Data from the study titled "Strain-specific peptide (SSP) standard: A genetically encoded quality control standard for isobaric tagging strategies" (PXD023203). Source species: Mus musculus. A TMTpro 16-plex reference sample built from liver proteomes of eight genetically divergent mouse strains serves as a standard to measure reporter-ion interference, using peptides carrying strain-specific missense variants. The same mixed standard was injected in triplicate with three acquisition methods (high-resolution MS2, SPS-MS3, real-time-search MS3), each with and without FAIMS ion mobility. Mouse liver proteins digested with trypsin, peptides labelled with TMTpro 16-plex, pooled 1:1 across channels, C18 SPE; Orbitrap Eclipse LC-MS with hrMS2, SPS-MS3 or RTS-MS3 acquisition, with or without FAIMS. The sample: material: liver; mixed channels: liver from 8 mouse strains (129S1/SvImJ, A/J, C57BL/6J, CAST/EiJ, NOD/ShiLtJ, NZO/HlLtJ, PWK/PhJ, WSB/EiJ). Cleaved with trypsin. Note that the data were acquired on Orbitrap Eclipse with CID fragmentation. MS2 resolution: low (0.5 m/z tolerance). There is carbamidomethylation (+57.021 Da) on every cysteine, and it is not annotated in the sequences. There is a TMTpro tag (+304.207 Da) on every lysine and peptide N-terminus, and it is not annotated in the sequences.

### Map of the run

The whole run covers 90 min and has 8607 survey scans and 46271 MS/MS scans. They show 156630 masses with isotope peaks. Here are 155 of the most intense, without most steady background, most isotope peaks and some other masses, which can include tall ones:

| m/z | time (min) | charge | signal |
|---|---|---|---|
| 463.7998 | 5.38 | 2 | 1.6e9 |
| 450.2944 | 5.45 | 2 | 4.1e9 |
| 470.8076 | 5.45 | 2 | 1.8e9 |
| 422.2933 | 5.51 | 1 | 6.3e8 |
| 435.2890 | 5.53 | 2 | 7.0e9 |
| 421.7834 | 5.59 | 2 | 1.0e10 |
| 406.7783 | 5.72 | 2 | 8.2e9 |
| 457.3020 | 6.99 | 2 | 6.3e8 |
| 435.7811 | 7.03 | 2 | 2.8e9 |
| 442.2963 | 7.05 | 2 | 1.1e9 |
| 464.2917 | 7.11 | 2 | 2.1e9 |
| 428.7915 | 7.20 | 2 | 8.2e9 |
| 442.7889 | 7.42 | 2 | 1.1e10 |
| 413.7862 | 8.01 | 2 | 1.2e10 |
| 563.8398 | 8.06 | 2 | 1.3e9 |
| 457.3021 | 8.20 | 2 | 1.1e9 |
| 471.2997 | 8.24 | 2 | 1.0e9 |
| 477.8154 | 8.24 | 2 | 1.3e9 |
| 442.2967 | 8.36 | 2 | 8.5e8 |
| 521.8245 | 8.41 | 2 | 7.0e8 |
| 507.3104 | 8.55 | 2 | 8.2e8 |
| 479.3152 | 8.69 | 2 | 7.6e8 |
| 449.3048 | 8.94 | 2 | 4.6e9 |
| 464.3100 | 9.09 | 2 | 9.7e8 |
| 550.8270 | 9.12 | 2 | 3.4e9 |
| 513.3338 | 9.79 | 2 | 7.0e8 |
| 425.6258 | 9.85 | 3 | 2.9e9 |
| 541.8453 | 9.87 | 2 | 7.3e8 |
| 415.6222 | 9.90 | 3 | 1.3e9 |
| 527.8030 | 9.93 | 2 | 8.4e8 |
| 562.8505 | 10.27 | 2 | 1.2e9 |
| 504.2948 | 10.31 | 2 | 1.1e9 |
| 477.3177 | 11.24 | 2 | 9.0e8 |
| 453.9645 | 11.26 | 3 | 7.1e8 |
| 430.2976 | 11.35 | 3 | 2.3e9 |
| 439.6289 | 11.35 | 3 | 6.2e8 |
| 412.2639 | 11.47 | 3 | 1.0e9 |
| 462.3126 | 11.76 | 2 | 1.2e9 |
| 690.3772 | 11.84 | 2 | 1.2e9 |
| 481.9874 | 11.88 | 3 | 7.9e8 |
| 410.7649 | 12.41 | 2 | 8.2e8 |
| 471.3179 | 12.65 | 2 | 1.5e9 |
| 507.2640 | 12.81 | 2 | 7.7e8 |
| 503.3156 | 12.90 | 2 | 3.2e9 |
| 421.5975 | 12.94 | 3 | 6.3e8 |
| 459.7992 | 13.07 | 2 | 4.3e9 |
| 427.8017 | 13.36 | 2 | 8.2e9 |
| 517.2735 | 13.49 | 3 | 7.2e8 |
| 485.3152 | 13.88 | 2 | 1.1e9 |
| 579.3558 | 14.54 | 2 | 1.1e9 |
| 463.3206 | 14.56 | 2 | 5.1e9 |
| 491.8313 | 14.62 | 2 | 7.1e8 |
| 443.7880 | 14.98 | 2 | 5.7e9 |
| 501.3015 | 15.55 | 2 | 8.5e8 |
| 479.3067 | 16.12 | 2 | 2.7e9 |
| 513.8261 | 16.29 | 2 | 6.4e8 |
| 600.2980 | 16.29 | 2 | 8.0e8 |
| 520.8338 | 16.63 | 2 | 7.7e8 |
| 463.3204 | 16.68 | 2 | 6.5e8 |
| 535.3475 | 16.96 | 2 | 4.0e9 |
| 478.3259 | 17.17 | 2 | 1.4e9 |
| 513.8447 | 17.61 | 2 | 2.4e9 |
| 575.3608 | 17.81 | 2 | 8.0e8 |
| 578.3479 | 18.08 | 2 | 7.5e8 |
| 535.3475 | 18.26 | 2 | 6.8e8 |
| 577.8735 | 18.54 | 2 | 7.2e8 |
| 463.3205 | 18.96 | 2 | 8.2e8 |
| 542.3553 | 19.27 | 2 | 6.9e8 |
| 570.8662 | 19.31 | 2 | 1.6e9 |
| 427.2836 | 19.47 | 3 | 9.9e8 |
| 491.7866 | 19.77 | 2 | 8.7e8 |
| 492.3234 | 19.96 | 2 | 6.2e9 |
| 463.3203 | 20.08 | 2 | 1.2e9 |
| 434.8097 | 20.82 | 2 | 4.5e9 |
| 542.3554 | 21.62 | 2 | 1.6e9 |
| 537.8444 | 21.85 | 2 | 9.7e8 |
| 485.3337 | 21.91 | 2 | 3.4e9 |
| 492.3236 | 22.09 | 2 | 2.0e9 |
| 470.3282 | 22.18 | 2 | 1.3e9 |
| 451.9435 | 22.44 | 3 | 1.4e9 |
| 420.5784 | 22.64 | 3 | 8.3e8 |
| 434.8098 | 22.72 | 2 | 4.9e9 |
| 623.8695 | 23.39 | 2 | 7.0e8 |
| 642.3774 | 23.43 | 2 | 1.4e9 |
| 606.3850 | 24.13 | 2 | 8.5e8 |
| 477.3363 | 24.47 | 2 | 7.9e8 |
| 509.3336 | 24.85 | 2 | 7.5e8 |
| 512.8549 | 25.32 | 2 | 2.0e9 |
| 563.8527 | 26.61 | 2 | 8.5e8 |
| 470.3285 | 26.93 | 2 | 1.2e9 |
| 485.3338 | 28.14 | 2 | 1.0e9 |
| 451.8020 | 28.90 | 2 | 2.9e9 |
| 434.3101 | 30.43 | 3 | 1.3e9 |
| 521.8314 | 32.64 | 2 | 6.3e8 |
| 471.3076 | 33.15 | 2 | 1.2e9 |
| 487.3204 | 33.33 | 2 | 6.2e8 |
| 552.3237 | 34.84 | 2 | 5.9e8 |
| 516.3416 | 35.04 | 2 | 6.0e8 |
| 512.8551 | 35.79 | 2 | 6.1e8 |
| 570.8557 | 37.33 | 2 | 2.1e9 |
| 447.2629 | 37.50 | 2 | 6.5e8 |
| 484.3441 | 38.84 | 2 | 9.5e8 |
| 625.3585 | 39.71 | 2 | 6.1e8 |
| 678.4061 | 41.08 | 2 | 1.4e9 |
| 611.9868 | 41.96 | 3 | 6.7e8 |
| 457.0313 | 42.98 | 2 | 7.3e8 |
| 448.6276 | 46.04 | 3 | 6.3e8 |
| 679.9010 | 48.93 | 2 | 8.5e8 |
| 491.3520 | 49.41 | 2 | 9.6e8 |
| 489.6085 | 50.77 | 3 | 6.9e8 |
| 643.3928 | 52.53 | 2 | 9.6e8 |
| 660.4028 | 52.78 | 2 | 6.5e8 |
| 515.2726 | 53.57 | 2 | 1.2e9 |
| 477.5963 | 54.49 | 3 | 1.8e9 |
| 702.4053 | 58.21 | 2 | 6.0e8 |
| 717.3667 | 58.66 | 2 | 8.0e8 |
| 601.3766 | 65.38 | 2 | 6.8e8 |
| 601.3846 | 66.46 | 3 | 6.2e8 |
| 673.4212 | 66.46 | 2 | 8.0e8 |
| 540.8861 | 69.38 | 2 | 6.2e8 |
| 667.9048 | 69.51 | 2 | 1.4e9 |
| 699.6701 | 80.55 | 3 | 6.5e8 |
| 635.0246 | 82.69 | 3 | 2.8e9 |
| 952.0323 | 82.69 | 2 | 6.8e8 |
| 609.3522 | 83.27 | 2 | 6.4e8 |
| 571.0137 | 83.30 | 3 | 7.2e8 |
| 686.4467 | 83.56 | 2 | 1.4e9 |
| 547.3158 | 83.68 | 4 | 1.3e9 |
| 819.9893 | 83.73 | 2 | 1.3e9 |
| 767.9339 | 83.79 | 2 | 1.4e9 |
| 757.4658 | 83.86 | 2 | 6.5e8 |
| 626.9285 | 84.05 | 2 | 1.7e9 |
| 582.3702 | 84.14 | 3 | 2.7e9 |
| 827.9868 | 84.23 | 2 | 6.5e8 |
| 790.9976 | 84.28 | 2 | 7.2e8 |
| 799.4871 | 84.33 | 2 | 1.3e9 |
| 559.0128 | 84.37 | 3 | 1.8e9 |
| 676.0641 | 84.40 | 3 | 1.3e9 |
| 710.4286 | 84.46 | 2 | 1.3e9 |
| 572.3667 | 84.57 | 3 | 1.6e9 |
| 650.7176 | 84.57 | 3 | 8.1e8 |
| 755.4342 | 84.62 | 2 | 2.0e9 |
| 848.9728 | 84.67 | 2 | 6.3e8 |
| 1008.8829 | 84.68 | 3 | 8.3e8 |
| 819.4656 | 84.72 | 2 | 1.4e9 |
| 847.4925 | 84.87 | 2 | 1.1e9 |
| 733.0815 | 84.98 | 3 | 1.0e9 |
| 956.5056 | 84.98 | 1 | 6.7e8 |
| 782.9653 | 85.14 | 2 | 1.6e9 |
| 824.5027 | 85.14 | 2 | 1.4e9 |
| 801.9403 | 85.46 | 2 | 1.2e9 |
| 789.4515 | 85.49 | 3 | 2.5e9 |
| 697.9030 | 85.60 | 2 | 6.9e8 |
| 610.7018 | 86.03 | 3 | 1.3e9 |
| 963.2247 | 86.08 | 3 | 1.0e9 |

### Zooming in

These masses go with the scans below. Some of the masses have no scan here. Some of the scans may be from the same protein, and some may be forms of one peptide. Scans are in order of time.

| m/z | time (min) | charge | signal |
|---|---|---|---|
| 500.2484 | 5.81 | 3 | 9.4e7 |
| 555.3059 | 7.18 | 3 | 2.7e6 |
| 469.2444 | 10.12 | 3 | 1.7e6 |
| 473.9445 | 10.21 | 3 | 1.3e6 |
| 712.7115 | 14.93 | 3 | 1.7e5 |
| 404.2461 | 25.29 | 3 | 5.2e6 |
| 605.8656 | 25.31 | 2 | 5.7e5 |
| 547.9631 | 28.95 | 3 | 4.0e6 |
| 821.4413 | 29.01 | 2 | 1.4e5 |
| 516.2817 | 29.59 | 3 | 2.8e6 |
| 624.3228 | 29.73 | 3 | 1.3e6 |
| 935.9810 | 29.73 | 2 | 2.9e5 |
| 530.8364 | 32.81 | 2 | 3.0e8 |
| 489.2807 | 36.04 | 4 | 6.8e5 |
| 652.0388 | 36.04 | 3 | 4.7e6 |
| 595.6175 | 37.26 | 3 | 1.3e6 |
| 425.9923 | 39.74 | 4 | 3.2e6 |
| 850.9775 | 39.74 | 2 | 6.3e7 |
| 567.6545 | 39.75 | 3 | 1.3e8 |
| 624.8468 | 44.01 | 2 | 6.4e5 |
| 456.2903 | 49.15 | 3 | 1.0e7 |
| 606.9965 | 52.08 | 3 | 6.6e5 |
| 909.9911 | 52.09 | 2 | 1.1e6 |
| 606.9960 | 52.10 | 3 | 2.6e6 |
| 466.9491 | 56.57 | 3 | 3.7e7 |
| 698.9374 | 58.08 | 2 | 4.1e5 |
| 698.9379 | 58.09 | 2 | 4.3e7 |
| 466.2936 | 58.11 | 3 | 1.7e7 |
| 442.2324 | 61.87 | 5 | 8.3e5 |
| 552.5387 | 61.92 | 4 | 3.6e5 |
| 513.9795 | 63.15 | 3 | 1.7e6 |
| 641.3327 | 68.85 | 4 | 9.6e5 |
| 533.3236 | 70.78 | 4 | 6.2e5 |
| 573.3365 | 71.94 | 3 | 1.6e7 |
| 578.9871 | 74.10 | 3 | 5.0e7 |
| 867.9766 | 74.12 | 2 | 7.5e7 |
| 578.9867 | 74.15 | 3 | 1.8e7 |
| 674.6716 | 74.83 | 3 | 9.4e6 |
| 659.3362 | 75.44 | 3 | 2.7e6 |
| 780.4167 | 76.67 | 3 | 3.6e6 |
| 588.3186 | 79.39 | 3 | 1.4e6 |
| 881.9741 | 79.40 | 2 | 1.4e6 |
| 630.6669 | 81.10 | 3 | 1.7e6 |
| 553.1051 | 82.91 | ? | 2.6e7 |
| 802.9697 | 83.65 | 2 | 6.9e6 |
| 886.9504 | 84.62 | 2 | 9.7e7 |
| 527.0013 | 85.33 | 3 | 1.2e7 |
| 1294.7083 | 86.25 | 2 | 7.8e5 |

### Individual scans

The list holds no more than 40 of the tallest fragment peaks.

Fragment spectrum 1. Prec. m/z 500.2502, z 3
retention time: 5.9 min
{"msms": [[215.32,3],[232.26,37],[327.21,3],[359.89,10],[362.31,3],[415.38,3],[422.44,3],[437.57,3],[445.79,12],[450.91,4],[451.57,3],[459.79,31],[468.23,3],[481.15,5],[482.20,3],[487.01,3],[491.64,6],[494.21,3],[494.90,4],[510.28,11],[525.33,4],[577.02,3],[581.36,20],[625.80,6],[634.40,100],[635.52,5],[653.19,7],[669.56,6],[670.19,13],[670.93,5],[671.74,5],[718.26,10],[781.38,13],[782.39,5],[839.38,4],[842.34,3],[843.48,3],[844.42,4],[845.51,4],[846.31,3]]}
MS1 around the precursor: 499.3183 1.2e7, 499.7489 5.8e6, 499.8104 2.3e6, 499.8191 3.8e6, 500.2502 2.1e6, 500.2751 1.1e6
Best candidate: GYQQHAYDGR
Confidence in the match: 0.99
Next best: none
Protein: MHC class I antigen (H2-K1, Q31172)
Interpreted peaks: 634.40 [b8^2], 232.26 [y2], 459.79 [b5^2], 581.36 [y5], 781.38 [b4], 510.28 [y4], 718.26 [y6], 359.89 [y6^2], 782.39 [b4 iso1], 525.33 [b2], 362.31 [b1], 577.02 [b7^2]

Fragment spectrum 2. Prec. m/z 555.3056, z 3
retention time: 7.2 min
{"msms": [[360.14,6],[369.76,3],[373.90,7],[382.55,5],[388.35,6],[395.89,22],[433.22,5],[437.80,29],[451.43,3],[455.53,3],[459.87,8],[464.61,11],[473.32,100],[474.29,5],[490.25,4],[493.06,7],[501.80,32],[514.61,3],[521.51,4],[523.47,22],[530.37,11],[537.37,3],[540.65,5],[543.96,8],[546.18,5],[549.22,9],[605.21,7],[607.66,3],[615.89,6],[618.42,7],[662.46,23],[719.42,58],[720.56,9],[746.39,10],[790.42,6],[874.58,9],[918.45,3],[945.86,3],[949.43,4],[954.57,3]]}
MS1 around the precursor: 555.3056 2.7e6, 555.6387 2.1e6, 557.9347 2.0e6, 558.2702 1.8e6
Best candidate: QGQQQAGGD[-18.0106]GK
Confidence in the match: 0.85
Next best: none
Protein: Heterogeneous nuclear ribonucleoprotein U (Hnrnpu, Q8VEK3)
Interpreted peaks: 473.32 [b6^2], 719.42 [y5], 501.80 [b7^2], 437.80 [b5^2], 662.46 [y4], 395.89 [y6^2], 530.37 [b8^2], 746.39 [b4], 720.56 [y5 iso1], 874.58 [b5], 549.22 [prec-H2O^3], 459.87 [y7^2], 618.42 [b3], 605.21 [y3], 360.14 [y5^2], 790.42 [y6], 490.25 [b2], 918.45 [y7]

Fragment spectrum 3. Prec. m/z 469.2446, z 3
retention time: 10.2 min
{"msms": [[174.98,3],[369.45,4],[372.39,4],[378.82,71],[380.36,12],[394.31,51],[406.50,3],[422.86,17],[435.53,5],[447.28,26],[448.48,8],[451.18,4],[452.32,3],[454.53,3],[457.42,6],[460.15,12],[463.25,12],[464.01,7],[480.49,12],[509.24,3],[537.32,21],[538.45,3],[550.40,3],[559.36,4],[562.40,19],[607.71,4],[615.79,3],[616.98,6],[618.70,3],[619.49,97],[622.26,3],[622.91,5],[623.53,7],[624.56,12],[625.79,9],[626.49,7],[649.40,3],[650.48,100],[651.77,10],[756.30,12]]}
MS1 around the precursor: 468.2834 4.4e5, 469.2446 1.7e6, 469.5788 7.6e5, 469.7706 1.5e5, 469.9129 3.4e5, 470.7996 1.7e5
Best candidate: TMLHGDGTNR
Confidence in the match: 0.99
Next best: none
Protein: Carnitine O-palmitoyltransferase 2, mitochondrial (Cpt2, P52825)
Interpreted peaks: 650.48 [b3], 619.49 [y6], 378.82 [y7^2], 394.31 [b4^2], 447.28 [y4], 537.32 [b2], 562.40 [y5], 422.86 [b5^2], 756.30 [y7], 480.49 [b6^2], 435.53 [y8^2], 559.36 [b8^2], 538.45 [b2 iso1], 406.50 [b1]

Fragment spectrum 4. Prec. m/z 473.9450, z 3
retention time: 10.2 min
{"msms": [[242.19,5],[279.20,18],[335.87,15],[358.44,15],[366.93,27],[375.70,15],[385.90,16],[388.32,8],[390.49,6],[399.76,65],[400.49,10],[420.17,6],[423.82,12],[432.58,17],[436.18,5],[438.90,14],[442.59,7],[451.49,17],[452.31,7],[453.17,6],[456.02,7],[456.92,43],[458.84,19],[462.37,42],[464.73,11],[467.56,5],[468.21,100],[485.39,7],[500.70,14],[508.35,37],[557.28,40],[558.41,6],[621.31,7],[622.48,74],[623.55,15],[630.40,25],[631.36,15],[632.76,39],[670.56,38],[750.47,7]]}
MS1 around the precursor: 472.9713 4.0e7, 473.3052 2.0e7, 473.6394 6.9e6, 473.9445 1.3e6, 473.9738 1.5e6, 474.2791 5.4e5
Best candidate: DHLQNGK
Confidence in the match: 0.99
Next best: none
Protein: Nucleolar RNA helicase 2 (Ddx21, Q9JIK5)
Interpreted peaks: 468.21 [prec-H2O^3], 622.48 [y3], 399.76 [b4^2], 456.92 [b5^2], 557.28 [b2], 670.56 [b3], 508.35 [y2], 279.20 [b2^2], 451.49 [y1], 432.58 [y5^2], 623.55 [y3 iso1], 335.87 [b3^2], 375.70 [y4^2], 500.70 [y6^2], 750.47 [y4], 485.39 [b6^2], 420.17 [b1], 558.41 [b2 iso1]

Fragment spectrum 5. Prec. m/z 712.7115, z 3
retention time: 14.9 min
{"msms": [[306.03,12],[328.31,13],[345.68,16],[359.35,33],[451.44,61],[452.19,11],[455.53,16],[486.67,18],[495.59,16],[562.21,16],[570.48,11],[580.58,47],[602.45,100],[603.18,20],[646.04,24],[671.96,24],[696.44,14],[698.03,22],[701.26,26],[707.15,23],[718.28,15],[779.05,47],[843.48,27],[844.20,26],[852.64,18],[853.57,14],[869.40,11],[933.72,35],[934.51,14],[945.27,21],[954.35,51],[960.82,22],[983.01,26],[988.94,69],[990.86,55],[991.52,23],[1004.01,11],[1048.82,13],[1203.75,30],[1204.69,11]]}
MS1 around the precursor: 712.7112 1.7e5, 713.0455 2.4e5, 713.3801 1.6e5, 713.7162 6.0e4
Best candidate: DREVNAVDSEHEK
Confidence in the match: 0.99
Next best: none
Protein: Insulin-degrading enzyme (Ide, Q9JHR7)
Interpreted peaks: 602.45 [b8^2], 451.44 [y1], 580.58 [y2], 779.05 [b11^2], 933.72 [y5], 359.35 [y3^2], 1203.75 [b8], 843.48 [b12^2], 646.04 [b9^2], 707.15 [prec-H2O^3], 486.67 [b6-H2O^2], 495.59 [b6^2], 1048.82 [y6], 1204.69 [b8 iso1]

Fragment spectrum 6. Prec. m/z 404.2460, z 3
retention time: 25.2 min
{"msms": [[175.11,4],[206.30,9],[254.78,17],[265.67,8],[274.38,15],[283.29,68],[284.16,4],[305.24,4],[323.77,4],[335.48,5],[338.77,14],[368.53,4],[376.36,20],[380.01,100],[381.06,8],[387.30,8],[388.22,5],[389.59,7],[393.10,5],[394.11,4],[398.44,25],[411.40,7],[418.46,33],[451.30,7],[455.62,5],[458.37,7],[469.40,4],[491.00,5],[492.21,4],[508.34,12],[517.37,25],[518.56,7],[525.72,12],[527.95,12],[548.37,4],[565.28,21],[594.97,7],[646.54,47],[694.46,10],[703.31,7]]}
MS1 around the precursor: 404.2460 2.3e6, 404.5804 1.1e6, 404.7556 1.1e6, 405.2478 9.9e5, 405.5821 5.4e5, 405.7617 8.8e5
Best candidate: LVEGPHVR
Confidence in the match: 0.99
Next best: none
Protein: Malonyl-CoA decarboxylase, mitochondrial (Mlycd, Q99J39)
Interpreted peaks: 283.29 [y5^2], 646.54 [b3], 418.46 [b1], 398.44 [prec-H2O^3], 517.37 [b2], 565.28 [y5], 254.78 [y4^2], 274.38 [y2], 338.77 [y6-H2O^2], 508.34 [y4], 694.46 [y6], 206.30 [y3^2], 411.40 [y3], 518.56 [b2 iso1], 469.40 [b6^2], 175.11 [y1]

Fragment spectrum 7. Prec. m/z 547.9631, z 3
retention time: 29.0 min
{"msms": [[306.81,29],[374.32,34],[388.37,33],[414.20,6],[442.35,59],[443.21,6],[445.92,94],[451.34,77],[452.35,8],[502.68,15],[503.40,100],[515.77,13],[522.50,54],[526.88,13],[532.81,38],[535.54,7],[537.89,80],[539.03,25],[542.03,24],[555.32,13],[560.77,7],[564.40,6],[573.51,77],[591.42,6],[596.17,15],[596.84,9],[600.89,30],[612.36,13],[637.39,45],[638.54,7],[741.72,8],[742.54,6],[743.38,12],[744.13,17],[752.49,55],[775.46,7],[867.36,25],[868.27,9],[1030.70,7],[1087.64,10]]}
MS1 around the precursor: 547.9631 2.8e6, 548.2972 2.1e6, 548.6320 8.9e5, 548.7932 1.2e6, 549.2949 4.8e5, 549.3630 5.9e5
Best candidate: HIGYDDS[+27.9949]AK
Confidence in the match: 0.90
Next best: none
Protein: S-adenosylmethionine synthase isoform type-1 (Mat1a, Q91X83)
Interpreted peaks: 503.40 [b6^2], 445.92 [b5^2], 451.34 [y1], 442.35 [b1], 752.49 [y4], 522.50 [y2], 637.39 [y3], 388.37 [b4^2], 600.89 [y8^2], 306.81 [b3^2], 867.36 [y5], 542.03 [prec-H2O^3], 596.17 [b8^2], 555.32 [b2], 612.36 [b3], 515.77 [y6^2], 1087.64 [y7], 868.27 [y5 iso1], 452.35 [y1 iso1], 1030.70 [y6], 775.46 [b4], 638.54 [y3 iso1], 560.77 [b7^2], 414.20 [a1], 443.21 [b1 iso1]

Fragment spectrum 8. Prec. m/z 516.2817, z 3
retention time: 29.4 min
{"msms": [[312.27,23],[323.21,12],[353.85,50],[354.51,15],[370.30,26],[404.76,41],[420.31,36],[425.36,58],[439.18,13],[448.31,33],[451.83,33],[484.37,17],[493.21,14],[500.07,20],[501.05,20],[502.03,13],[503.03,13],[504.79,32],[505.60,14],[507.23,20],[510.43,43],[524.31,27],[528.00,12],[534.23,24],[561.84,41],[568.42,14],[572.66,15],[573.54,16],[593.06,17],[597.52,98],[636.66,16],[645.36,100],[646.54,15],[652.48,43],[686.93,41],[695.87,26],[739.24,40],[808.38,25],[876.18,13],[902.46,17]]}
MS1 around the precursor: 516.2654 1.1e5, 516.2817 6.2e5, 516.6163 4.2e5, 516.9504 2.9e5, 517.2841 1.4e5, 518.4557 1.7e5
Best candidate: S[+27.9949]PQYSQVIHR
Confidence in the match: 0.90
Next best: none
Protein: Selenium-binding protein 2 (Selenbp2, Q63836) (or a close relative)
Interpreted peaks: 645.36 [b3], 425.36 [y3], 510.43 [prec-H2O^3], 652.48 [y5], 561.84 [b7^2], 686.93 [b9^2], 739.24 [y6], 420.31 [b1], 448.31 [b5^2], 451.83 [y7^2], 524.31 [y4], 370.30 [y6^2], 808.38 [b4], 312.27 [y2], 902.46 [y7], 646.54 [b3 iso1]

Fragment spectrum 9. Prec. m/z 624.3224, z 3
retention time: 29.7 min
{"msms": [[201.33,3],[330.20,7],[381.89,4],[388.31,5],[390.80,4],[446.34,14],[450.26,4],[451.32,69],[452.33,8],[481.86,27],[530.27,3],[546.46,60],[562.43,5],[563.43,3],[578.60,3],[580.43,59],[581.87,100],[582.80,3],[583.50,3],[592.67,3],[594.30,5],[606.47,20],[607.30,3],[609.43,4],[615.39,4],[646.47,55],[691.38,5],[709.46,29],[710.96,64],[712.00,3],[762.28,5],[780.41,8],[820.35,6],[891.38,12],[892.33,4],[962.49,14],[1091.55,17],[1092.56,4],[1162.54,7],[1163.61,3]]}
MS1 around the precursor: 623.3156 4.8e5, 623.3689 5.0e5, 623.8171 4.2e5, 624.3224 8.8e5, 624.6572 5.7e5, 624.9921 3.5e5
Best candidate: EGEEAAAEAEEK
Confidence in the match: 0.99
Next best: none
Protein: Protein flightless-1 homolog (Flii, Q9JJ28)
Interpreted peaks: 581.87 [b9^2], 451.32 [y1], 710.96 [b11^2], 546.46 [b8^2], 580.43 [y2], 646.47 [b10^2], 709.46 [y3], 481.86 [b7^2 or y6-H2O^2], 1091.55 [b8], 962.49 [b7], 446.34 [b6^2], 891.38 [b6], 780.41 [y4], 452.33 [y1 iso1], 1162.54 [b9], 820.35 [b5], 390.80 [y4^2], 1092.56 [b8 iso1], 892.33 [b6 iso1], 1163.61 [b9 iso1]

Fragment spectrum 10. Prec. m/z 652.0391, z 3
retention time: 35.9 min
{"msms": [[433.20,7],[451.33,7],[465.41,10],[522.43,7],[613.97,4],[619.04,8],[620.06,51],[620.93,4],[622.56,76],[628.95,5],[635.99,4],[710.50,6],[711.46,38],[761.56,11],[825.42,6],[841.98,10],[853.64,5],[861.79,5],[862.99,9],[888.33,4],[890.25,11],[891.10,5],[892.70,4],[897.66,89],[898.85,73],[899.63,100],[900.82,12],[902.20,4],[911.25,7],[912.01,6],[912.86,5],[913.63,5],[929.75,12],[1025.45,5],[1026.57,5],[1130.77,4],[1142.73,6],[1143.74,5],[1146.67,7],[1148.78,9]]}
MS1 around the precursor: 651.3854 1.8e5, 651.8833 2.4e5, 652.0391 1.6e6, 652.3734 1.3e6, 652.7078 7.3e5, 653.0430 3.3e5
Best candidate: QYDISNPQKPR
Confidence in the match: 0.99
Next best: none
Protein: Selenium-binding protein 2 (Selenbp2, Q63836) (or a close relative)
Interpreted peaks: 622.56 [y8^2], 711.46 [b3], 929.75 [y5], 890.25 [b10^2], 761.56 [y10^2], 465.41 [y5^2], 841.98 [b9^2], 433.20 [b1], 522.43 [y6^2], 1025.45 [b6], 1130.77 [y7]

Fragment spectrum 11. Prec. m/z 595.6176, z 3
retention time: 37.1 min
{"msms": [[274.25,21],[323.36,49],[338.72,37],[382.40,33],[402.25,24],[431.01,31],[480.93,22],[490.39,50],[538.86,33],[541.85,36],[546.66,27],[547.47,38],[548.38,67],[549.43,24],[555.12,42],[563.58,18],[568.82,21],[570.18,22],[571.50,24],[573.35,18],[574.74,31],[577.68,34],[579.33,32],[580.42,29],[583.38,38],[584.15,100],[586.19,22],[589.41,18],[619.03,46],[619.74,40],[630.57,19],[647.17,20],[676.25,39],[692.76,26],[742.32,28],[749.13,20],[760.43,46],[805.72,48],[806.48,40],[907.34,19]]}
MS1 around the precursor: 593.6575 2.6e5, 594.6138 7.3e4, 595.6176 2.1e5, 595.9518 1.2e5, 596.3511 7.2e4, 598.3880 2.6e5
Best candidate: GNAESS[+27.9949]FNDENLR
Confidence in the match: 0.65
Next best: GNAES[+27.9949]SFNDENLR [0.25]
Positional isomers that this scan does not fully resolve.
Protein: Cytochrome P450 2D10 (Cyp2d10, P24456)
Interpreted peaks (top candidate): 805.72 [b12^2], 760.43 [y6], 555.12 [y9^2], 619.74 [y10^2], 676.25 [b4], 547.47 [b3], 431.01 [b6-H2O^2], 692.76 [b10^2], 402.25 [y3], 570.18 [b8^2], 274.25 [b3^2], 907.34 [y7]

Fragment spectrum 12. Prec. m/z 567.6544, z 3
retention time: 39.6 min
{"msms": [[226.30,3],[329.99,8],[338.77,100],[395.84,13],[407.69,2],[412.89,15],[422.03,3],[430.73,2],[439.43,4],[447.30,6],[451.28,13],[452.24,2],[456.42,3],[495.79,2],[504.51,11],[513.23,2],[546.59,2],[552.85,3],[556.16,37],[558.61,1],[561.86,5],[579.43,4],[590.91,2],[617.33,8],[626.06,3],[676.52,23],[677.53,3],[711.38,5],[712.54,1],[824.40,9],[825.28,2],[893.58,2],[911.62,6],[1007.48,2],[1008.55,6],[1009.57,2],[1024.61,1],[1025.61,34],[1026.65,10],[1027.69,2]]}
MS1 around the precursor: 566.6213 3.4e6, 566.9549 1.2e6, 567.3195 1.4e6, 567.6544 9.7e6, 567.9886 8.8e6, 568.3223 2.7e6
Against scan 10, this peptide measures about 253.15 Da lighter. Shared peaks include that scan's b3 and b6. Shifted by that mass, divided by the ion's charge: scan 10's y5 to 676.52 (y3 here), y5^2 to 338.77 (y3^2 here), y6^2 to 395.84 (y4^2 here), y8^2 to 495.79 (y6^2 here).
Best candidate: QYDISNPQK
Confidence in the match: 0.99
Next best: none
Protein: Selenium-binding protein 2 (Selenbp2, Q63836) (or a close relative)
Interpreted peaks: 338.77 [y3^2], 1025.61 [b6], 676.52 [y3], 412.89 [b4^2], 451.28 [y1], 395.84 [y4^2], 504.51 [b6-H2O^2], 1026.65 [b6 iso1], 824.40 [b4], 911.62 [b5], 447.30 [b5-H2O^2], 1008.55 [b6-NH3], 711.38 [b3], 579.43 [y2], 439.43 [y5^2], 552.85 [b7-H2O^2], 226.30 [y1^2], 456.42 [b5^2], 677.53 [y3 iso1], 495.79 [y6^2], 893.58 [b5-H2O], 1009.57 [b6-NH3 iso1], 452.24 [y1 iso1], 825.28 [b4 iso1], 712.54 [b3 iso1]

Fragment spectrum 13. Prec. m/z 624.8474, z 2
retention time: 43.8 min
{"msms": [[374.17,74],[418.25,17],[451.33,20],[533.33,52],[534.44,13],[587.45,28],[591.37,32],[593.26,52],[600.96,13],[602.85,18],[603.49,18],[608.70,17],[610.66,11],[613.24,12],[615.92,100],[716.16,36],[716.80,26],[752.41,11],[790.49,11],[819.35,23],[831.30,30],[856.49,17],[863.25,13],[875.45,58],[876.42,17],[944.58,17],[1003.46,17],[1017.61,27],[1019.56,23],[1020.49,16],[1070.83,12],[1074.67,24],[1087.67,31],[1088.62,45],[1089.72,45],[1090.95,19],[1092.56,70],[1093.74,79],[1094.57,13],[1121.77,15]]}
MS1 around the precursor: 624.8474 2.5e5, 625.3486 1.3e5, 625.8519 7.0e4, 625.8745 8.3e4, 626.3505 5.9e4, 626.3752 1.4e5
Best candidate: LDLGGDAAGR
Confidence in the match: 0.99
Next best: none
Protein: Heterogeneous nuclear ribonucleoprotein U (Hnrnpu, Q8VEK3)
Interpreted peaks: 615.92 [prec-H2O^2], 374.17 [y4], 875.45 [b6], 533.33 [b2], 716.16 [y8], 831.30 [y9], 1017.61 [b8], 1074.67 [b9], 603.49 [y7], 418.25 [b1], 876.42 [b6 iso1], 534.44 [b2 iso1]

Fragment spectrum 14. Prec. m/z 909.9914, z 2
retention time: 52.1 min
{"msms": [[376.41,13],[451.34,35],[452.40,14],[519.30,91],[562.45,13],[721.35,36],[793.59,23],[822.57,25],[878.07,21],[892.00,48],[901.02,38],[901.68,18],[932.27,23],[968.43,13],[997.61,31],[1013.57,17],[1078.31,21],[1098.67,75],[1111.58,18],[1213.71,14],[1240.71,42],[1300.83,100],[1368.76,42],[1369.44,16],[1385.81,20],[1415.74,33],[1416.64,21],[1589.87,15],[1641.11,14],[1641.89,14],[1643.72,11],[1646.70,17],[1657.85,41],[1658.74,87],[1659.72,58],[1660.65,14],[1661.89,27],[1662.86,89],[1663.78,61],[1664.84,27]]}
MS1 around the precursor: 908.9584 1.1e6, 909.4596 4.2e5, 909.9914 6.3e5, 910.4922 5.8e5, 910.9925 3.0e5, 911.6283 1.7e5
Best candidate: VDSDLYNEQK
Confidence in the match: 0.99
Next best: none
Protein: Interferon gamma inducible protein 47 (Ifi47, Q99M59)
Interpreted peaks: 1300.83 [y8], 519.30 [b2], 1098.67 [y6], 1368.76 [b9], 1240.71 [b8], 901.02 [prec-H2O^2], 721.35 [b4], 451.34 [y1], 1415.74 [y9], 997.61 [b6], 822.57 [y4], 1416.64 [y9 iso1], 1111.58 [b7], 1213.71 [y7], 452.40 [y1 iso1], 562.45 [y2-NH3], 376.41 [a1]

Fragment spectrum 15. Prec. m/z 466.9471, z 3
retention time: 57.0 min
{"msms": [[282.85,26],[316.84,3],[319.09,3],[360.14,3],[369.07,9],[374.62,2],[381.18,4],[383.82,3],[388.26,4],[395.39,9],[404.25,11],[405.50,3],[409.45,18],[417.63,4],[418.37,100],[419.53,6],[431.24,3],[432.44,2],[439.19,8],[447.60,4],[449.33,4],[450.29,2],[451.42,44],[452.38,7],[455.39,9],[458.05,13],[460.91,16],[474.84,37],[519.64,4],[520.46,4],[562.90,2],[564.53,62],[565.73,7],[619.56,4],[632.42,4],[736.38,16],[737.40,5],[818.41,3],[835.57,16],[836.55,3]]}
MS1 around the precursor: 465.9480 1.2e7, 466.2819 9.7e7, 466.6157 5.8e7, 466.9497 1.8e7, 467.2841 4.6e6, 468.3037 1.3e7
Best candidate: EMNGVLK
Confidence in the match: 0.95
Next best: none
Protein: Malonyl-CoA decarboxylase, mitochondrial (Mlycd, Q99J39)
Interpreted peaks: 564.53 [y2], 451.42 [y1], 474.84 [b6^2], 282.85 [y2^2], 409.45 [b5-H2O^2 or y5-NH3^2], 835.57 [b5], 736.38 [b4], 369.07 [b4^2], 452.38 [y1 iso1], 737.40 [b4 iso1], 836.55 [b5 iso1]

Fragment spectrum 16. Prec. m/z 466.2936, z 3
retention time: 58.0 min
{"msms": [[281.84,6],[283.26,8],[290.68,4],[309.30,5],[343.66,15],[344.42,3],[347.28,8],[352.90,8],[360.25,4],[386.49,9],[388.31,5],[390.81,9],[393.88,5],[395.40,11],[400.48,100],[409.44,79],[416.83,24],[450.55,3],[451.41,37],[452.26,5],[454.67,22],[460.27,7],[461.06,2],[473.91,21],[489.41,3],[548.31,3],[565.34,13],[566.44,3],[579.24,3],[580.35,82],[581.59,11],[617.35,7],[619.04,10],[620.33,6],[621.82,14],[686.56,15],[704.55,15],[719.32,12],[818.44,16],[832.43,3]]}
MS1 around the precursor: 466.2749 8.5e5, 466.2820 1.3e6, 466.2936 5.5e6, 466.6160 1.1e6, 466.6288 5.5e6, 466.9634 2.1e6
Best candidate: ALQSIEK
Confidence in the match: 0.99
Next best: none
Protein: Transmembrane protein 205 (Tmem205, Q91XE8)
Interpreted peaks: 400.48 [b5-H2O^2], 580.35 [y2], 409.44 [b5^2], 451.41 [y1], 454.67 [y5^2], 473.91 [b6^2], 704.55 [b4], 343.66 [b4-H2O^2], 390.81 [y4^2], 352.90 [b4^2], 347.28 [y3^2], 617.35 [b3], 452.26 [y1 iso1], 290.68 [y2^2], 489.41 [b2]

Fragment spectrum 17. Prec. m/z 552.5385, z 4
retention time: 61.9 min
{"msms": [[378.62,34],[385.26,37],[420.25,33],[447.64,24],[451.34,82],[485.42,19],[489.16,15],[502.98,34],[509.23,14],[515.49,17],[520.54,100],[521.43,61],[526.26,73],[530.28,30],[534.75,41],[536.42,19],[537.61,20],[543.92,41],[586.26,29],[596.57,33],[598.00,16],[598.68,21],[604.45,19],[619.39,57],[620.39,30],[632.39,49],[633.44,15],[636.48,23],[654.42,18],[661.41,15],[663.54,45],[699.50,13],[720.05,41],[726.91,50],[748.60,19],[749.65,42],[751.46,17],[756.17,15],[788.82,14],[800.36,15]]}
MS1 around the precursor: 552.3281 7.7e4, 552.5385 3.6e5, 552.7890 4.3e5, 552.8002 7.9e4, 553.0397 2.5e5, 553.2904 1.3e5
Best candidate: DLVHLSHTMLHGDGTNR
Confidence in the match: 0.99
Next best: none
Protein: Carnitine O-palmitoyltransferase 2, mitochondrial (Cpt2, P52825)
Interpreted peaks: 526.26 [y14^3], 619.39 [y6], 632.39 [b3], 663.54 [y12^2], 720.05 [y13^2], 385.26 [b4^2], 420.25 [b1], 620.39 [y6 iso1], 485.42 [b6^2], 604.45 [b8^2 or a3], 751.46 [b4-H2O], 633.44 [b3 iso1], 788.82 [y14^2]

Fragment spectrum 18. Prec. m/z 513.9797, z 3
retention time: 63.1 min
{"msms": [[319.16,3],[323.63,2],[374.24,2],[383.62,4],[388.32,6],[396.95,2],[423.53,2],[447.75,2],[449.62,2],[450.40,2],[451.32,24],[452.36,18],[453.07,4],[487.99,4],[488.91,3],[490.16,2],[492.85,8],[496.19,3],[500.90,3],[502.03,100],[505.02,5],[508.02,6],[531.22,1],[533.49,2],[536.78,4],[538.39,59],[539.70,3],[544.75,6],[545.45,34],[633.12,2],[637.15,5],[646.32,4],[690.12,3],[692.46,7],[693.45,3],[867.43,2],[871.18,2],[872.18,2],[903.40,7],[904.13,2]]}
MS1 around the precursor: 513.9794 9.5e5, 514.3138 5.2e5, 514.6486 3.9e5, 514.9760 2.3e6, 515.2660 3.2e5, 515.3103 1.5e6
Best candidate: EVLEQVSK
Confidence in the match: 0.99
Next best: none
Protein: Acyl-CoA synthetase short-chain family member 3, mitochondrial (Acss3, Q14DH7)
Interpreted peaks: 502.03 [b6^2], 538.39 [y2], 545.45 [b7^2], 451.32 [y1], 903.40 [b5], 388.32 [b4^2], 646.32 [b3]

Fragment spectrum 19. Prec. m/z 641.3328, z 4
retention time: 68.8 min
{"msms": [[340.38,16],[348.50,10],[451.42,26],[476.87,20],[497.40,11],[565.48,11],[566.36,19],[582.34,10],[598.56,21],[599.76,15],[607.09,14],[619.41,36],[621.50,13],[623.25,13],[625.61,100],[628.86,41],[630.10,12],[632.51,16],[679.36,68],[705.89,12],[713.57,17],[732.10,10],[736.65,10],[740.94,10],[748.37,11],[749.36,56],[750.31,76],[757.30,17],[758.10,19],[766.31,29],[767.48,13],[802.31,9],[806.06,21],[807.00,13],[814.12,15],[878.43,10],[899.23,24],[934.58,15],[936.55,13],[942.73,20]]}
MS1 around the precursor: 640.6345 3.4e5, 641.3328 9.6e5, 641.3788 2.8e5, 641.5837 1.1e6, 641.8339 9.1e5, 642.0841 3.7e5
Best candidate: ENAM[+15.9949]WLSTIHHDQPMK
Confidence in the match: 0.95
Next best: none
Protein: UDP-glucuronosyltransferase (Ugt2b36, Q3UEP4)
Interpreted peaks: 679.36 [y3], 749.36 [y10^2], 628.86 [b13^3], 619.41 [b3], 766.31 [b4], 451.42 [y1], 899.23 [y12^2], 806.06 [y11^2], 942.73 [b13^2], 340.38 [y3^2], 767.48 [b4 iso1], 705.89 [y9^2], 748.37 [b4-H2O], 582.34 [y2], 878.43 [b12^2]

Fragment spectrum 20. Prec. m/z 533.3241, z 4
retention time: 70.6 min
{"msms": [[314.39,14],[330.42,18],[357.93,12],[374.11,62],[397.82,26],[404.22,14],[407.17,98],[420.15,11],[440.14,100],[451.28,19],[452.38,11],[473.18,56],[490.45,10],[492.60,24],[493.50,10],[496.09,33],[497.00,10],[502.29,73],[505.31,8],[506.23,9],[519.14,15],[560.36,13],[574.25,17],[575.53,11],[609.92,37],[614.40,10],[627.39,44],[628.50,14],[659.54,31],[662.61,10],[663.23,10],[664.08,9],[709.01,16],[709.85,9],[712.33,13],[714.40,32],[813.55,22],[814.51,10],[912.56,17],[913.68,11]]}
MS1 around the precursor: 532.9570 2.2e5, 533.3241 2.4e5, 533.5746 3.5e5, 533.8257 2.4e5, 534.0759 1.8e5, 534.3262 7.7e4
Best candidate: KHNMVVVSPILER
Confidence in the match: 0.99
Next best: none
Protein: Beta-ureidopropionase (Upb1, Q8VC97)
Interpreted peaks: 440.14 [b6^3], 407.17 [y7^2], 502.29 [b8^3], 473.18 [b7^3], 627.39 [y5], 609.92 [b5^2 or b11^3], 714.40 [y6], 659.54 [b6^2], 813.55 [y7], 912.56 [y8], 709.01 [b7^2], 314.39 [y5^2], 628.50 [y5 iso1], 560.36 [b4^2], 357.93 [y6^2], 913.68 [y8 iso1], 814.51 [y7 iso1], 506.23 [y9^2]

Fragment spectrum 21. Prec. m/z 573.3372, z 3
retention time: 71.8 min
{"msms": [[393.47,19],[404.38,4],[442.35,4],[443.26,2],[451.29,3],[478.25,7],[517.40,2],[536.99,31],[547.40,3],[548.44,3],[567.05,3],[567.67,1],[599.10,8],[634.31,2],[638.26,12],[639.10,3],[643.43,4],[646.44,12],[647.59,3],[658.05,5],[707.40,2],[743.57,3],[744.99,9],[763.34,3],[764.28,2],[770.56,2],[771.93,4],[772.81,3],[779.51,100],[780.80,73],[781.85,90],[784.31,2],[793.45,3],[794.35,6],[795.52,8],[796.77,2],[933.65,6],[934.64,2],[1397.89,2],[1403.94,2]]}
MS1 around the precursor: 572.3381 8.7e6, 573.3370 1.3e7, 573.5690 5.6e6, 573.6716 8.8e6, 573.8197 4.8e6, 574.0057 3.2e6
Best candidate: VIEASEIQAK + a sodium ion in place of a proton (+21.982 Da) (site open)
Confidence in the match: 0.40
Next best: none
Protein: Selenium-binding protein 2 (Selenbp2, Q63836) (or a close relative), if the peptide is right
Interpreted peaks: 536.99 [y7^2], 646.44 [b3], 599.10 [b8^2], 478.25 [b6^2], 658.05 [y9^2], 404.38 [b1], 763.34 [y4], 647.59 [b3 iso1], 451.29 [y1], 517.40 [b2], 764.28 [y4 iso1]

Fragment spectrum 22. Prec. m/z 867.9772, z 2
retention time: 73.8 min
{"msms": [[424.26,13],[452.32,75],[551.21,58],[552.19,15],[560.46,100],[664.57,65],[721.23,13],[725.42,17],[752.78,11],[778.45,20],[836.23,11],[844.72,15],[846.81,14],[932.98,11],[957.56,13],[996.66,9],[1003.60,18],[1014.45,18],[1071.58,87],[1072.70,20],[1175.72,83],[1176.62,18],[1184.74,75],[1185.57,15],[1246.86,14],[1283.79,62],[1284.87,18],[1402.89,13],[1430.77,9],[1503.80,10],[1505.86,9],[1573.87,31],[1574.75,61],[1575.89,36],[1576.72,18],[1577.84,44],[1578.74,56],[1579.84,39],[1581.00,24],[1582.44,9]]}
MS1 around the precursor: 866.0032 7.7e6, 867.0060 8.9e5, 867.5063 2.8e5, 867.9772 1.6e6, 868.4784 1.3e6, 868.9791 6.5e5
Best candidate: FVIGGPQGDAGVTGR
Confidence in the match: 0.99
Next best: none
Protein: S-adenosylmethionine synthase isoform type-1 (Mat1a, Q91X83)
Interpreted peaks: 560.46 [y6], 1071.58 [y12], 1175.72 [b9], 1184.74 [y13], 452.32 [b1], 664.57 [b3], 1283.79 [y14], 551.21 [b2], 1072.70 [y12 iso1], 778.45 [b5], 1014.45 [y11], 1284.87 [y14 iso1], 1176.62 [b9 iso1], 1003.60 [b7], 1185.57 [y13 iso1], 552.19 [b2 iso1], 1246.86 [b10], 1402.89 [b12], 957.56 [y10], 424.26 [a1], 721.23 [b4], 1503.80 [b13], 996.66 [y11-H2O]

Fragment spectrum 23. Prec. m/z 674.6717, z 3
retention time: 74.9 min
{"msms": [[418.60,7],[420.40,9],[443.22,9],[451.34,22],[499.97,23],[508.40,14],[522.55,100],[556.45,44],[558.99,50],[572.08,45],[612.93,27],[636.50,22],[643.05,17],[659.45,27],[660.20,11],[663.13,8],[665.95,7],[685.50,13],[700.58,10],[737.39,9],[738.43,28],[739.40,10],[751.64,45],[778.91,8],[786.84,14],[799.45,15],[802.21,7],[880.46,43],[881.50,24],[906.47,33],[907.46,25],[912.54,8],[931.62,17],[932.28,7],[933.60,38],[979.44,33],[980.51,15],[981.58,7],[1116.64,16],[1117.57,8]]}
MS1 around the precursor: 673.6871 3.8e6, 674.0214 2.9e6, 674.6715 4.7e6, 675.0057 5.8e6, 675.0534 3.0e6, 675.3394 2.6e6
Best candidate: DGFNPAHVEAGLYGS[+27.9949]R
Confidence in the match: 0.35
Next best: none
Protein: Selenium-binding protein 2 (Selenbp2, Q63836) (or a close relative), if the peptide is right
Interpreted peaks: 522.55 [b7^2], 558.99 [y10^2], 572.08 [b8^2], 880.46 [y8], 906.47 [b6], 979.44 [y9], 738.43 [b4], 907.46 [b6 iso1], 881.50 [y8 iso1], 636.50 [b9^2], 643.05 [y12^2], 1116.64 [y10], 980.51 [y9 iso1], 739.40 [b4 iso1], 700.58 [b11^2], 420.40 [b1], 1117.57 [y10 iso1], 802.21 [y15^2]

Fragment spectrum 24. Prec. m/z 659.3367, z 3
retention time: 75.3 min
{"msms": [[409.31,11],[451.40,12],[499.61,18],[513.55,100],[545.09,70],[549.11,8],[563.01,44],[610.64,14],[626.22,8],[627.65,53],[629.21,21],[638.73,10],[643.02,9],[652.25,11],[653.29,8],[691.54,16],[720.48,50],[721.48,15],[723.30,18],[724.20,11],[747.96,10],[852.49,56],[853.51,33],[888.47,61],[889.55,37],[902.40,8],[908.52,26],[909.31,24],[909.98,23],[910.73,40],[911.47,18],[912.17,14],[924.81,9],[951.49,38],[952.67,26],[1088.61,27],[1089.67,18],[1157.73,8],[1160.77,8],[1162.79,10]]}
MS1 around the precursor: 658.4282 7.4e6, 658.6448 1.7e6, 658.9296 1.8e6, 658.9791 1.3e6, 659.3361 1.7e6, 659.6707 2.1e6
Best candidate: D[-18.0106]GFNPAHVEAGLYGSR
Confidence in the match: 0.85
Next best: none
Protein: Selenium-binding protein 2 (Selenbp2, Q63836) (or a close relative)
Interpreted peaks: 513.55 [b7^2], 545.09 [y10^2], 888.47 [b6], 852.49 [y8], 627.65 [b9^2], 720.48 [b4], 563.01 [b8^2], 951.49 [y9], 889.55 [b6 iso1], 853.51 [y8 iso1], 1088.61 [y10], 952.67 [y9 iso1], 629.21 [y12^2], 1089.67 [y10 iso1], 723.30 [y7], 691.54 [b11^2], 721.48 [b4 iso1], 652.25 [y6], 724.20 [y7 iso1], 747.96 [b12^2]

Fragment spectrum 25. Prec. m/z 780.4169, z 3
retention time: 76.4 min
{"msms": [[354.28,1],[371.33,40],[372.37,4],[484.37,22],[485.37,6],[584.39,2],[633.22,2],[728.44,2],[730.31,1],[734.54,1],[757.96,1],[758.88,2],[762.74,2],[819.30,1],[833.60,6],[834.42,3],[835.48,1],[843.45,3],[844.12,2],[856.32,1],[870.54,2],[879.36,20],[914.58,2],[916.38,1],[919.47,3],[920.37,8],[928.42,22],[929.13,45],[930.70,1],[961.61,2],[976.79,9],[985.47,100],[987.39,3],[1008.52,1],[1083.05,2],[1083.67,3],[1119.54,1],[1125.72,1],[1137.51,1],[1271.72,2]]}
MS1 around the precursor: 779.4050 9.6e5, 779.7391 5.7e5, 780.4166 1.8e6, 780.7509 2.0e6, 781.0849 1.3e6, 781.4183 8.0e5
Best candidate: TQVTVQYM[+15.9949]QDNGAVIPVR
Confidence in the match: 0.90
Next best: none
Protein: S-adenosylmethionine synthase isoform type-1 (Mat1a, Q91X83)
Interpreted peaks: 985.47 [b15^2], 371.33 [y3], 484.37 [y4], 928.42 [b14^2], 879.36 [b13^2], 833.60 [b5], 485.37 [y4 iso1], 372.37 [y3 iso1], 843.45 [b12^2], 919.47 [b14-H2O^2], 961.61 [b6], 1271.72 [b8]

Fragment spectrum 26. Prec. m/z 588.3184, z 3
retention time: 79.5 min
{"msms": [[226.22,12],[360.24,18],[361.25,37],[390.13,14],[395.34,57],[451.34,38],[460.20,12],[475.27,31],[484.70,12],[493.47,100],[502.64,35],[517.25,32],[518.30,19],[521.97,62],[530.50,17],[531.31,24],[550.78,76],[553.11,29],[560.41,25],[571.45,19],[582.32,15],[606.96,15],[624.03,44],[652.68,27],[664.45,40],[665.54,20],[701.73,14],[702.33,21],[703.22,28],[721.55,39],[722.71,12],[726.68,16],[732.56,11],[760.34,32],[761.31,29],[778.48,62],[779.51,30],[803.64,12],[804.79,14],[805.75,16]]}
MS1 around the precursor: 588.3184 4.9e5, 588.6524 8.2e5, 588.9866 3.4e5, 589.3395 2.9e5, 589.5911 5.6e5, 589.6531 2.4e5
Against scan 22, the neutral mass is about 27.99 Da heavier. Recurring here: scan 22's b3, b4 and b5.
Best candidate: FVIGGPQGDAGVT[+27.9949]GR
Confidence in the match: 0.85
Next best: none
Protein: S-adenosylmethionine synthase isoform type-1 (Mat1a, Q91X83)
Interpreted peaks: 493.47 [y10^2 or b7-H2O^2], 521.97 [y11^2 or b8-H2O^2], 778.48 [b5], 624.03 [b10^2], 664.45 [b3], 721.55 [b4], 361.25 [y3], 502.64 [b7^2], 517.25 [y5], 760.34 [y8], 779.51 [b5 iso1], 703.22 [y7], 652.68 [b11^2], 665.54 [b3 iso1], 582.32 [prec-H2O^3], 606.96 [y13^2], 460.20 [y4], 722.71 [b4 iso1]

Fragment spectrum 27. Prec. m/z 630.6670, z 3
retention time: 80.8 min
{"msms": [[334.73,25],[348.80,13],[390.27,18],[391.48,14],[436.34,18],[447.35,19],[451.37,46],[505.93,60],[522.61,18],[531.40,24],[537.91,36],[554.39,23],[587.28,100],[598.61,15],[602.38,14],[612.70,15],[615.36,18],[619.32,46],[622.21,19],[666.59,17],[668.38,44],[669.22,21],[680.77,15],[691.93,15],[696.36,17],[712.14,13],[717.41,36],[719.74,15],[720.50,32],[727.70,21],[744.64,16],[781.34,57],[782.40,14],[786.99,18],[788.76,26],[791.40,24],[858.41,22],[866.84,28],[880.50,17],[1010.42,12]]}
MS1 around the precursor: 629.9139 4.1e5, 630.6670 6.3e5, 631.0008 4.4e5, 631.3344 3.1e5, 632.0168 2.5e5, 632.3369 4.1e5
Best candidate: MPYT[+27.9949]NAVIHEVQR
Confidence in the match: 0.85
Next best: none
Protein: Cytochrome P450 2D10 (Cyp2d10, P24456) (or a close relative)
Interpreted peaks: 505.93 [b6^2], 781.34 [y6], 668.38 [y5], 334.73 [y5^2], 531.40 [y4], 858.41 [b12^2], 669.22 [y5 iso1], 436.34 [b1], 696.36 [b3], 880.50 [y7], 680.77 [b9^2], 782.40 [y6 iso1], 1010.42 [b6]

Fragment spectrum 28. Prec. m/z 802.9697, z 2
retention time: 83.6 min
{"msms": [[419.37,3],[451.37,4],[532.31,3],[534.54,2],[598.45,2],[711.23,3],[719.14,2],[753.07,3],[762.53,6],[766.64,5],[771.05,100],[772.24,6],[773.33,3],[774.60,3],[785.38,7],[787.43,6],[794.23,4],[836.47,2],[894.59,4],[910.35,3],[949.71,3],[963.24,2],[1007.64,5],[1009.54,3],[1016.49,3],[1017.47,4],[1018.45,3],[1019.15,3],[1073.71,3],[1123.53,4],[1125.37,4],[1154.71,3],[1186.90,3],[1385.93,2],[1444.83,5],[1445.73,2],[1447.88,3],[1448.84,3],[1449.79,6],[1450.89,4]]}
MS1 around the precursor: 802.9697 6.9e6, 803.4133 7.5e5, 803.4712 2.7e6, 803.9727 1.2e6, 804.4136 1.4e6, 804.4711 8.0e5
Best candidate: NISFQIM[+15.9949]K
Confidence in the match: 0.90
Next best: none
Protein: Sulfotransferase 2A8 (Sult2a8, Q8BGL3)
Interpreted peaks: 766.64 [b4], 1007.64 [b6], 451.37 [y1], 894.59 [b5], 794.23 [prec-H2O^2], 532.31 [b2], 1073.71 [y6], 419.37 [b1], 1154.71 [b7], 598.45 [y2]

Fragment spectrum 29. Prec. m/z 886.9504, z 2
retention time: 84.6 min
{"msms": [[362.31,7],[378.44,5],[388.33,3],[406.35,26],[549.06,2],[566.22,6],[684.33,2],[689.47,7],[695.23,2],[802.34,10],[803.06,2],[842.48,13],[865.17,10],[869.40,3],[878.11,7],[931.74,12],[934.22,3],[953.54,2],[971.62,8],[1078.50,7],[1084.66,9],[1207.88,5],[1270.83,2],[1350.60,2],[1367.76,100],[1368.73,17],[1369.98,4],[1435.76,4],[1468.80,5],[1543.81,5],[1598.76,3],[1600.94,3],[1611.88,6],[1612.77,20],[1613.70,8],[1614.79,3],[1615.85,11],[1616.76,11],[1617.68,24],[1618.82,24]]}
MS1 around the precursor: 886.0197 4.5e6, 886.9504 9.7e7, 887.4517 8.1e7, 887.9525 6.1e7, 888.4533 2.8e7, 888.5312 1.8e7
Best candidate: TPWIEFENNYR
Confidence in the match: 0.99
Next best: none
Protein: Sulfotransferase 2A8 (Sult2a8, Q8BGL3)
Interpreted peaks: 1367.76 [y10], 406.35 [b1], 1368.73 [y10 iso1], 842.48 [y6], 931.74 [b5], 802.34 [b4], 1084.66 [y8], 971.62 [y7], 878.11 [prec-H2O^2], 1078.50 [b6], 689.47 [b3], 566.22 [y4], 1207.88 [b7], 378.44 [a1], 1435.76 [b9], 1598.76 [b10], 1350.60 [y10-NH3], 1270.83 [y9], 684.33 [y10^2], 695.23 [y5], 953.54 [y7-H2O]

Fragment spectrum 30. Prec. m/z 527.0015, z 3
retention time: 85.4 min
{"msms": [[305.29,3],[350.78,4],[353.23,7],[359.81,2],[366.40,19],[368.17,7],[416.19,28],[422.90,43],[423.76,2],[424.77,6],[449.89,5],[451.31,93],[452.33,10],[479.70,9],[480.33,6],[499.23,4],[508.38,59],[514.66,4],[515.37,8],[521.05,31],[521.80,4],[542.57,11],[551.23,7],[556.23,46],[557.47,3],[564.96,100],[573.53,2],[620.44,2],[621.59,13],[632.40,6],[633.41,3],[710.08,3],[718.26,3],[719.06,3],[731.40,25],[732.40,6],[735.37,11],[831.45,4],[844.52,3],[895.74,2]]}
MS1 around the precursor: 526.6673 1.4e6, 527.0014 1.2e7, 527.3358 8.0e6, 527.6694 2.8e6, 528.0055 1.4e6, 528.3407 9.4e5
Best candidate: PMVVINGLK
Confidence in the match: 0.99
Next best: none
Protein: Cytochrome P450 2D10 (Cyp2d10, P24456) (or a close relative)
Interpreted peaks: 564.96 [b8^2], 451.31 [y1], 508.38 [b7^2], 422.90 [b5^2], 521.05 [prec-H2O^3], 731.40 [b4], 366.40 [b4^2], 621.59 [y3], 735.37 [y4], 452.33 [y1 iso1], 479.70 [b6^2], 515.37 [b2-H2O or y7-NH3^2], 368.17 [y4^2], 632.40 [b3], 424.77 [y5^2], 732.40 [b4 iso1], 844.52 [b5], 633.41 [b3 iso1]

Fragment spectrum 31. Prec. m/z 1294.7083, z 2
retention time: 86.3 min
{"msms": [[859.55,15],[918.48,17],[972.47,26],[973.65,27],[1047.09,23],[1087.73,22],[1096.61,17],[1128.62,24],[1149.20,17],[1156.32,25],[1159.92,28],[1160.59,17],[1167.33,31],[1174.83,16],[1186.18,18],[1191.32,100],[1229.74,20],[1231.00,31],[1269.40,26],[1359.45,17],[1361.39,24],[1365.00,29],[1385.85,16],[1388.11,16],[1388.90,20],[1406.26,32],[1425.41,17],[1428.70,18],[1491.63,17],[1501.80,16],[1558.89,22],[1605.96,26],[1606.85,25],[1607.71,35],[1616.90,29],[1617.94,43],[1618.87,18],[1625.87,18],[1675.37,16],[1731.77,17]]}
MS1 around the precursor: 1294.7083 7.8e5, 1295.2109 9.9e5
Best candidate: SDLLNALEEVIDNPFYK
Confidence in the match: 0.90
Next best: none
Protein: UDP-glucuronosyltransferase (Ugt2b36, Q3UEP4)
Interpreted peaks: 1616.90 [b12], 972.47 [y5], 1087.73 [y6], 1388.90 [b10], 1428.70 [y9], 918.48 [b6], 1160.59 [b8], 1501.80 [b11]

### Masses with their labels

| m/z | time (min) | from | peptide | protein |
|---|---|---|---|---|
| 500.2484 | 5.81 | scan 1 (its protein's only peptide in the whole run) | GYQQHAYDGR | H2-K1 (rests on one peptide) |
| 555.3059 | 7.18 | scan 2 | QGQQQAGGD[-18.0106]GK | Hnrnpu |
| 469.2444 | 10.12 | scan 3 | TMLHGDGTNR | Cpt2 |
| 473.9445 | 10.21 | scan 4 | DHLQNGK | Ddx21 |
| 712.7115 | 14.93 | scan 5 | DREVNAVDSEHEK | Ide |
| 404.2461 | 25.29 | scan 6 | LVEGPHVR | Mlycd |
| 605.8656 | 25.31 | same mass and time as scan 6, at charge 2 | LVEGPHVR | Mlycd |
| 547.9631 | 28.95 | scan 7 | HIGYDDS[+27.9949]AK | Mat1a |
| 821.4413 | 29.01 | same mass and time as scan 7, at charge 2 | HIGYDDS[+27.9949]AK | Mat1a |
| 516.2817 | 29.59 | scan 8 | S[+27.9949]PQYSQVIHR | Selenbp2 (or a close relative) |
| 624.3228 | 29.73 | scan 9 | EGEEAAAEAEEK | Flii |
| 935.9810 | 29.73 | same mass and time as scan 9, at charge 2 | EGEEAAAEAEEK | Flii |
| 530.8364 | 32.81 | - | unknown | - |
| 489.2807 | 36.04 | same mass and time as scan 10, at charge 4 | QYDISNPQKPR | Selenbp2 (or a close relative) |
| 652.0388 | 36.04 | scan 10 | QYDISNPQKPR | Selenbp2 (or a close relative) |
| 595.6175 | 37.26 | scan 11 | GNAESS[+27.9949]FNDENLR (site uncertain) | Cyp2d10 |
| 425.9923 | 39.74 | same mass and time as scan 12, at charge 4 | QYDISNPQK | Selenbp2 (or a close relative) |
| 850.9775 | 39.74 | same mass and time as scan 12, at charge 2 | QYDISNPQK | Selenbp2 (or a close relative) |
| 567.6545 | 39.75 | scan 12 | QYDISNPQK | Selenbp2 (or a close relative) |
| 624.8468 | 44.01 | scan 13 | LDLGGDAAGR | Hnrnpu |
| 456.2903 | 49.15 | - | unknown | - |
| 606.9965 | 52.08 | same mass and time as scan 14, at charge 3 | VDSDLYNEQK | Ifi47 |
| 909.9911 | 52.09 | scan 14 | VDSDLYNEQK | Ifi47 |
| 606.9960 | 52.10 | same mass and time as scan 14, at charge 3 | VDSDLYNEQK | Ifi47 |
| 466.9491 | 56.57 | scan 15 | EMNGVLK | Mlycd |
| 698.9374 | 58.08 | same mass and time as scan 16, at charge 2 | ALQSIEK | Tmem205 |
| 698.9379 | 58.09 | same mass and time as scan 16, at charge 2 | ALQSIEK | Tmem205 |
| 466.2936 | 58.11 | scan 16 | ALQSIEK | Tmem205 |
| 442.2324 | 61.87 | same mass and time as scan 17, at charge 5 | DLVHLSHTMLHGDGTNR | Cpt2 |
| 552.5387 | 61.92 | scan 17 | DLVHLSHTMLHGDGTNR | Cpt2 |
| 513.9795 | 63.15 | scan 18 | EVLEQVSK | Acss3 |
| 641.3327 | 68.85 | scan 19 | ENAM[+15.9949]WLSTIHHDQPMK | Ugt2b36 |
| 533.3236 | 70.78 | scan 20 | KHNMVVVSPILER | Upb1 |
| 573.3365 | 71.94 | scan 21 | VIEASEIQAK plus a sodium ion in place of a proton (+21.982 Da), site not determined (only a guess) | Selenbp2 (or a close relative), if the peptide is right |
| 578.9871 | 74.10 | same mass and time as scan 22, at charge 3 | FVIGGPQGDAGVTGR | Mat1a |
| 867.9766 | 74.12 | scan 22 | FVIGGPQGDAGVTGR | Mat1a |
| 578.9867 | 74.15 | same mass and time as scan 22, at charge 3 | FVIGGPQGDAGVTGR | Mat1a |
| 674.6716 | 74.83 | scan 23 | DGFNPAHVEAGLYGS[+27.9949]R (only a guess) | Selenbp2 (or a close relative), if the peptide is right |
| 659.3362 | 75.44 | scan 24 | D[-18.0106]GFNPAHVEAGLYGSR | Selenbp2 (or a close relative) |
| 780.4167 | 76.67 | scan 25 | TQVTVQYM[+15.9949]QDNGAVIPVR | Mat1a |
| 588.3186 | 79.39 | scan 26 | FVIGGPQGDAGVT[+27.9949]GR | Mat1a |
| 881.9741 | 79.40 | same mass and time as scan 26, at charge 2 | FVIGGPQGDAGVT[+27.9949]GR | Mat1a |
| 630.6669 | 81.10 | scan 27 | MPYT[+27.9949]NAVIHEVQR | Cyp2d10 (or a close relative) |
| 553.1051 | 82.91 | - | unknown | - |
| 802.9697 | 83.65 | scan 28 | NISFQIM[+15.9949]K | Sult2a8 |
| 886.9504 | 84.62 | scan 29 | TPWIEFENNYR | Sult2a8 |
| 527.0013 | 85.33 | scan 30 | PMVVINGLK | Cyp2d10 (or a close relative) |
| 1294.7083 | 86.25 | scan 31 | SDLLNALEEVIDNPFYK | Ugt2b36 |

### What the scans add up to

- Scans 2 and 13: 2 peptides of Heterogeneous nuclear ribonucleoprotein U (Hnrnpu, Q8VEK3). These scans cover residues 59-68 and 200-210 of its 800 residues.
- Scans 3 and 17: 2 peptides of Carnitine O-palmitoyltransferase 2, mitochondrial (Cpt2, P52825). These scans cover residues 334-350 of its 658 residues.
- Scans 6 and 15: 2 peptides of Malonyl-CoA decarboxylase, mitochondrial (Mlycd, Q99J39). These scans cover residues 168-182 of its 492 residues.
- Scans 7, 22, 25 and 26: 3 peptides of S-adenosylmethionine synthase isoform type-1 (Mat1a, Q91X83). These scans cover residues 90-98, 183-200 and 251-265 of its 396 residues.
- Scans 8, 10, 12 and 24: 4 peptides of Selenium-binding protein 2 (Selenbp2, Q63836). These scans cover residues 53-62, 212-227 and 334-344 of its 472 residues. Each could also come from a close relative. Scans 21 and 23 may belong here too.
- Scans 11, 27 and 30: 3 peptides of Cytochrome P450 2D10 (Cyp2d10, P24456). These scans cover residues 80-88, 287-299 and 356-368 of its 504 residues. 2 of the peptides could also come from a close relative.
- Scans 19 and 31: 2 peptides of UDP-glucuronosyltransferase (Ugt2b36, Q3UEP4). These scans cover residues 424-456 of its 530 residues.
- Scans 28 and 29: 2 peptides of Sulfotransferase 2A8 (Sult2a8, Q8BGL3). These scans cover residues 75-85 and 217-224 of its 282 residues.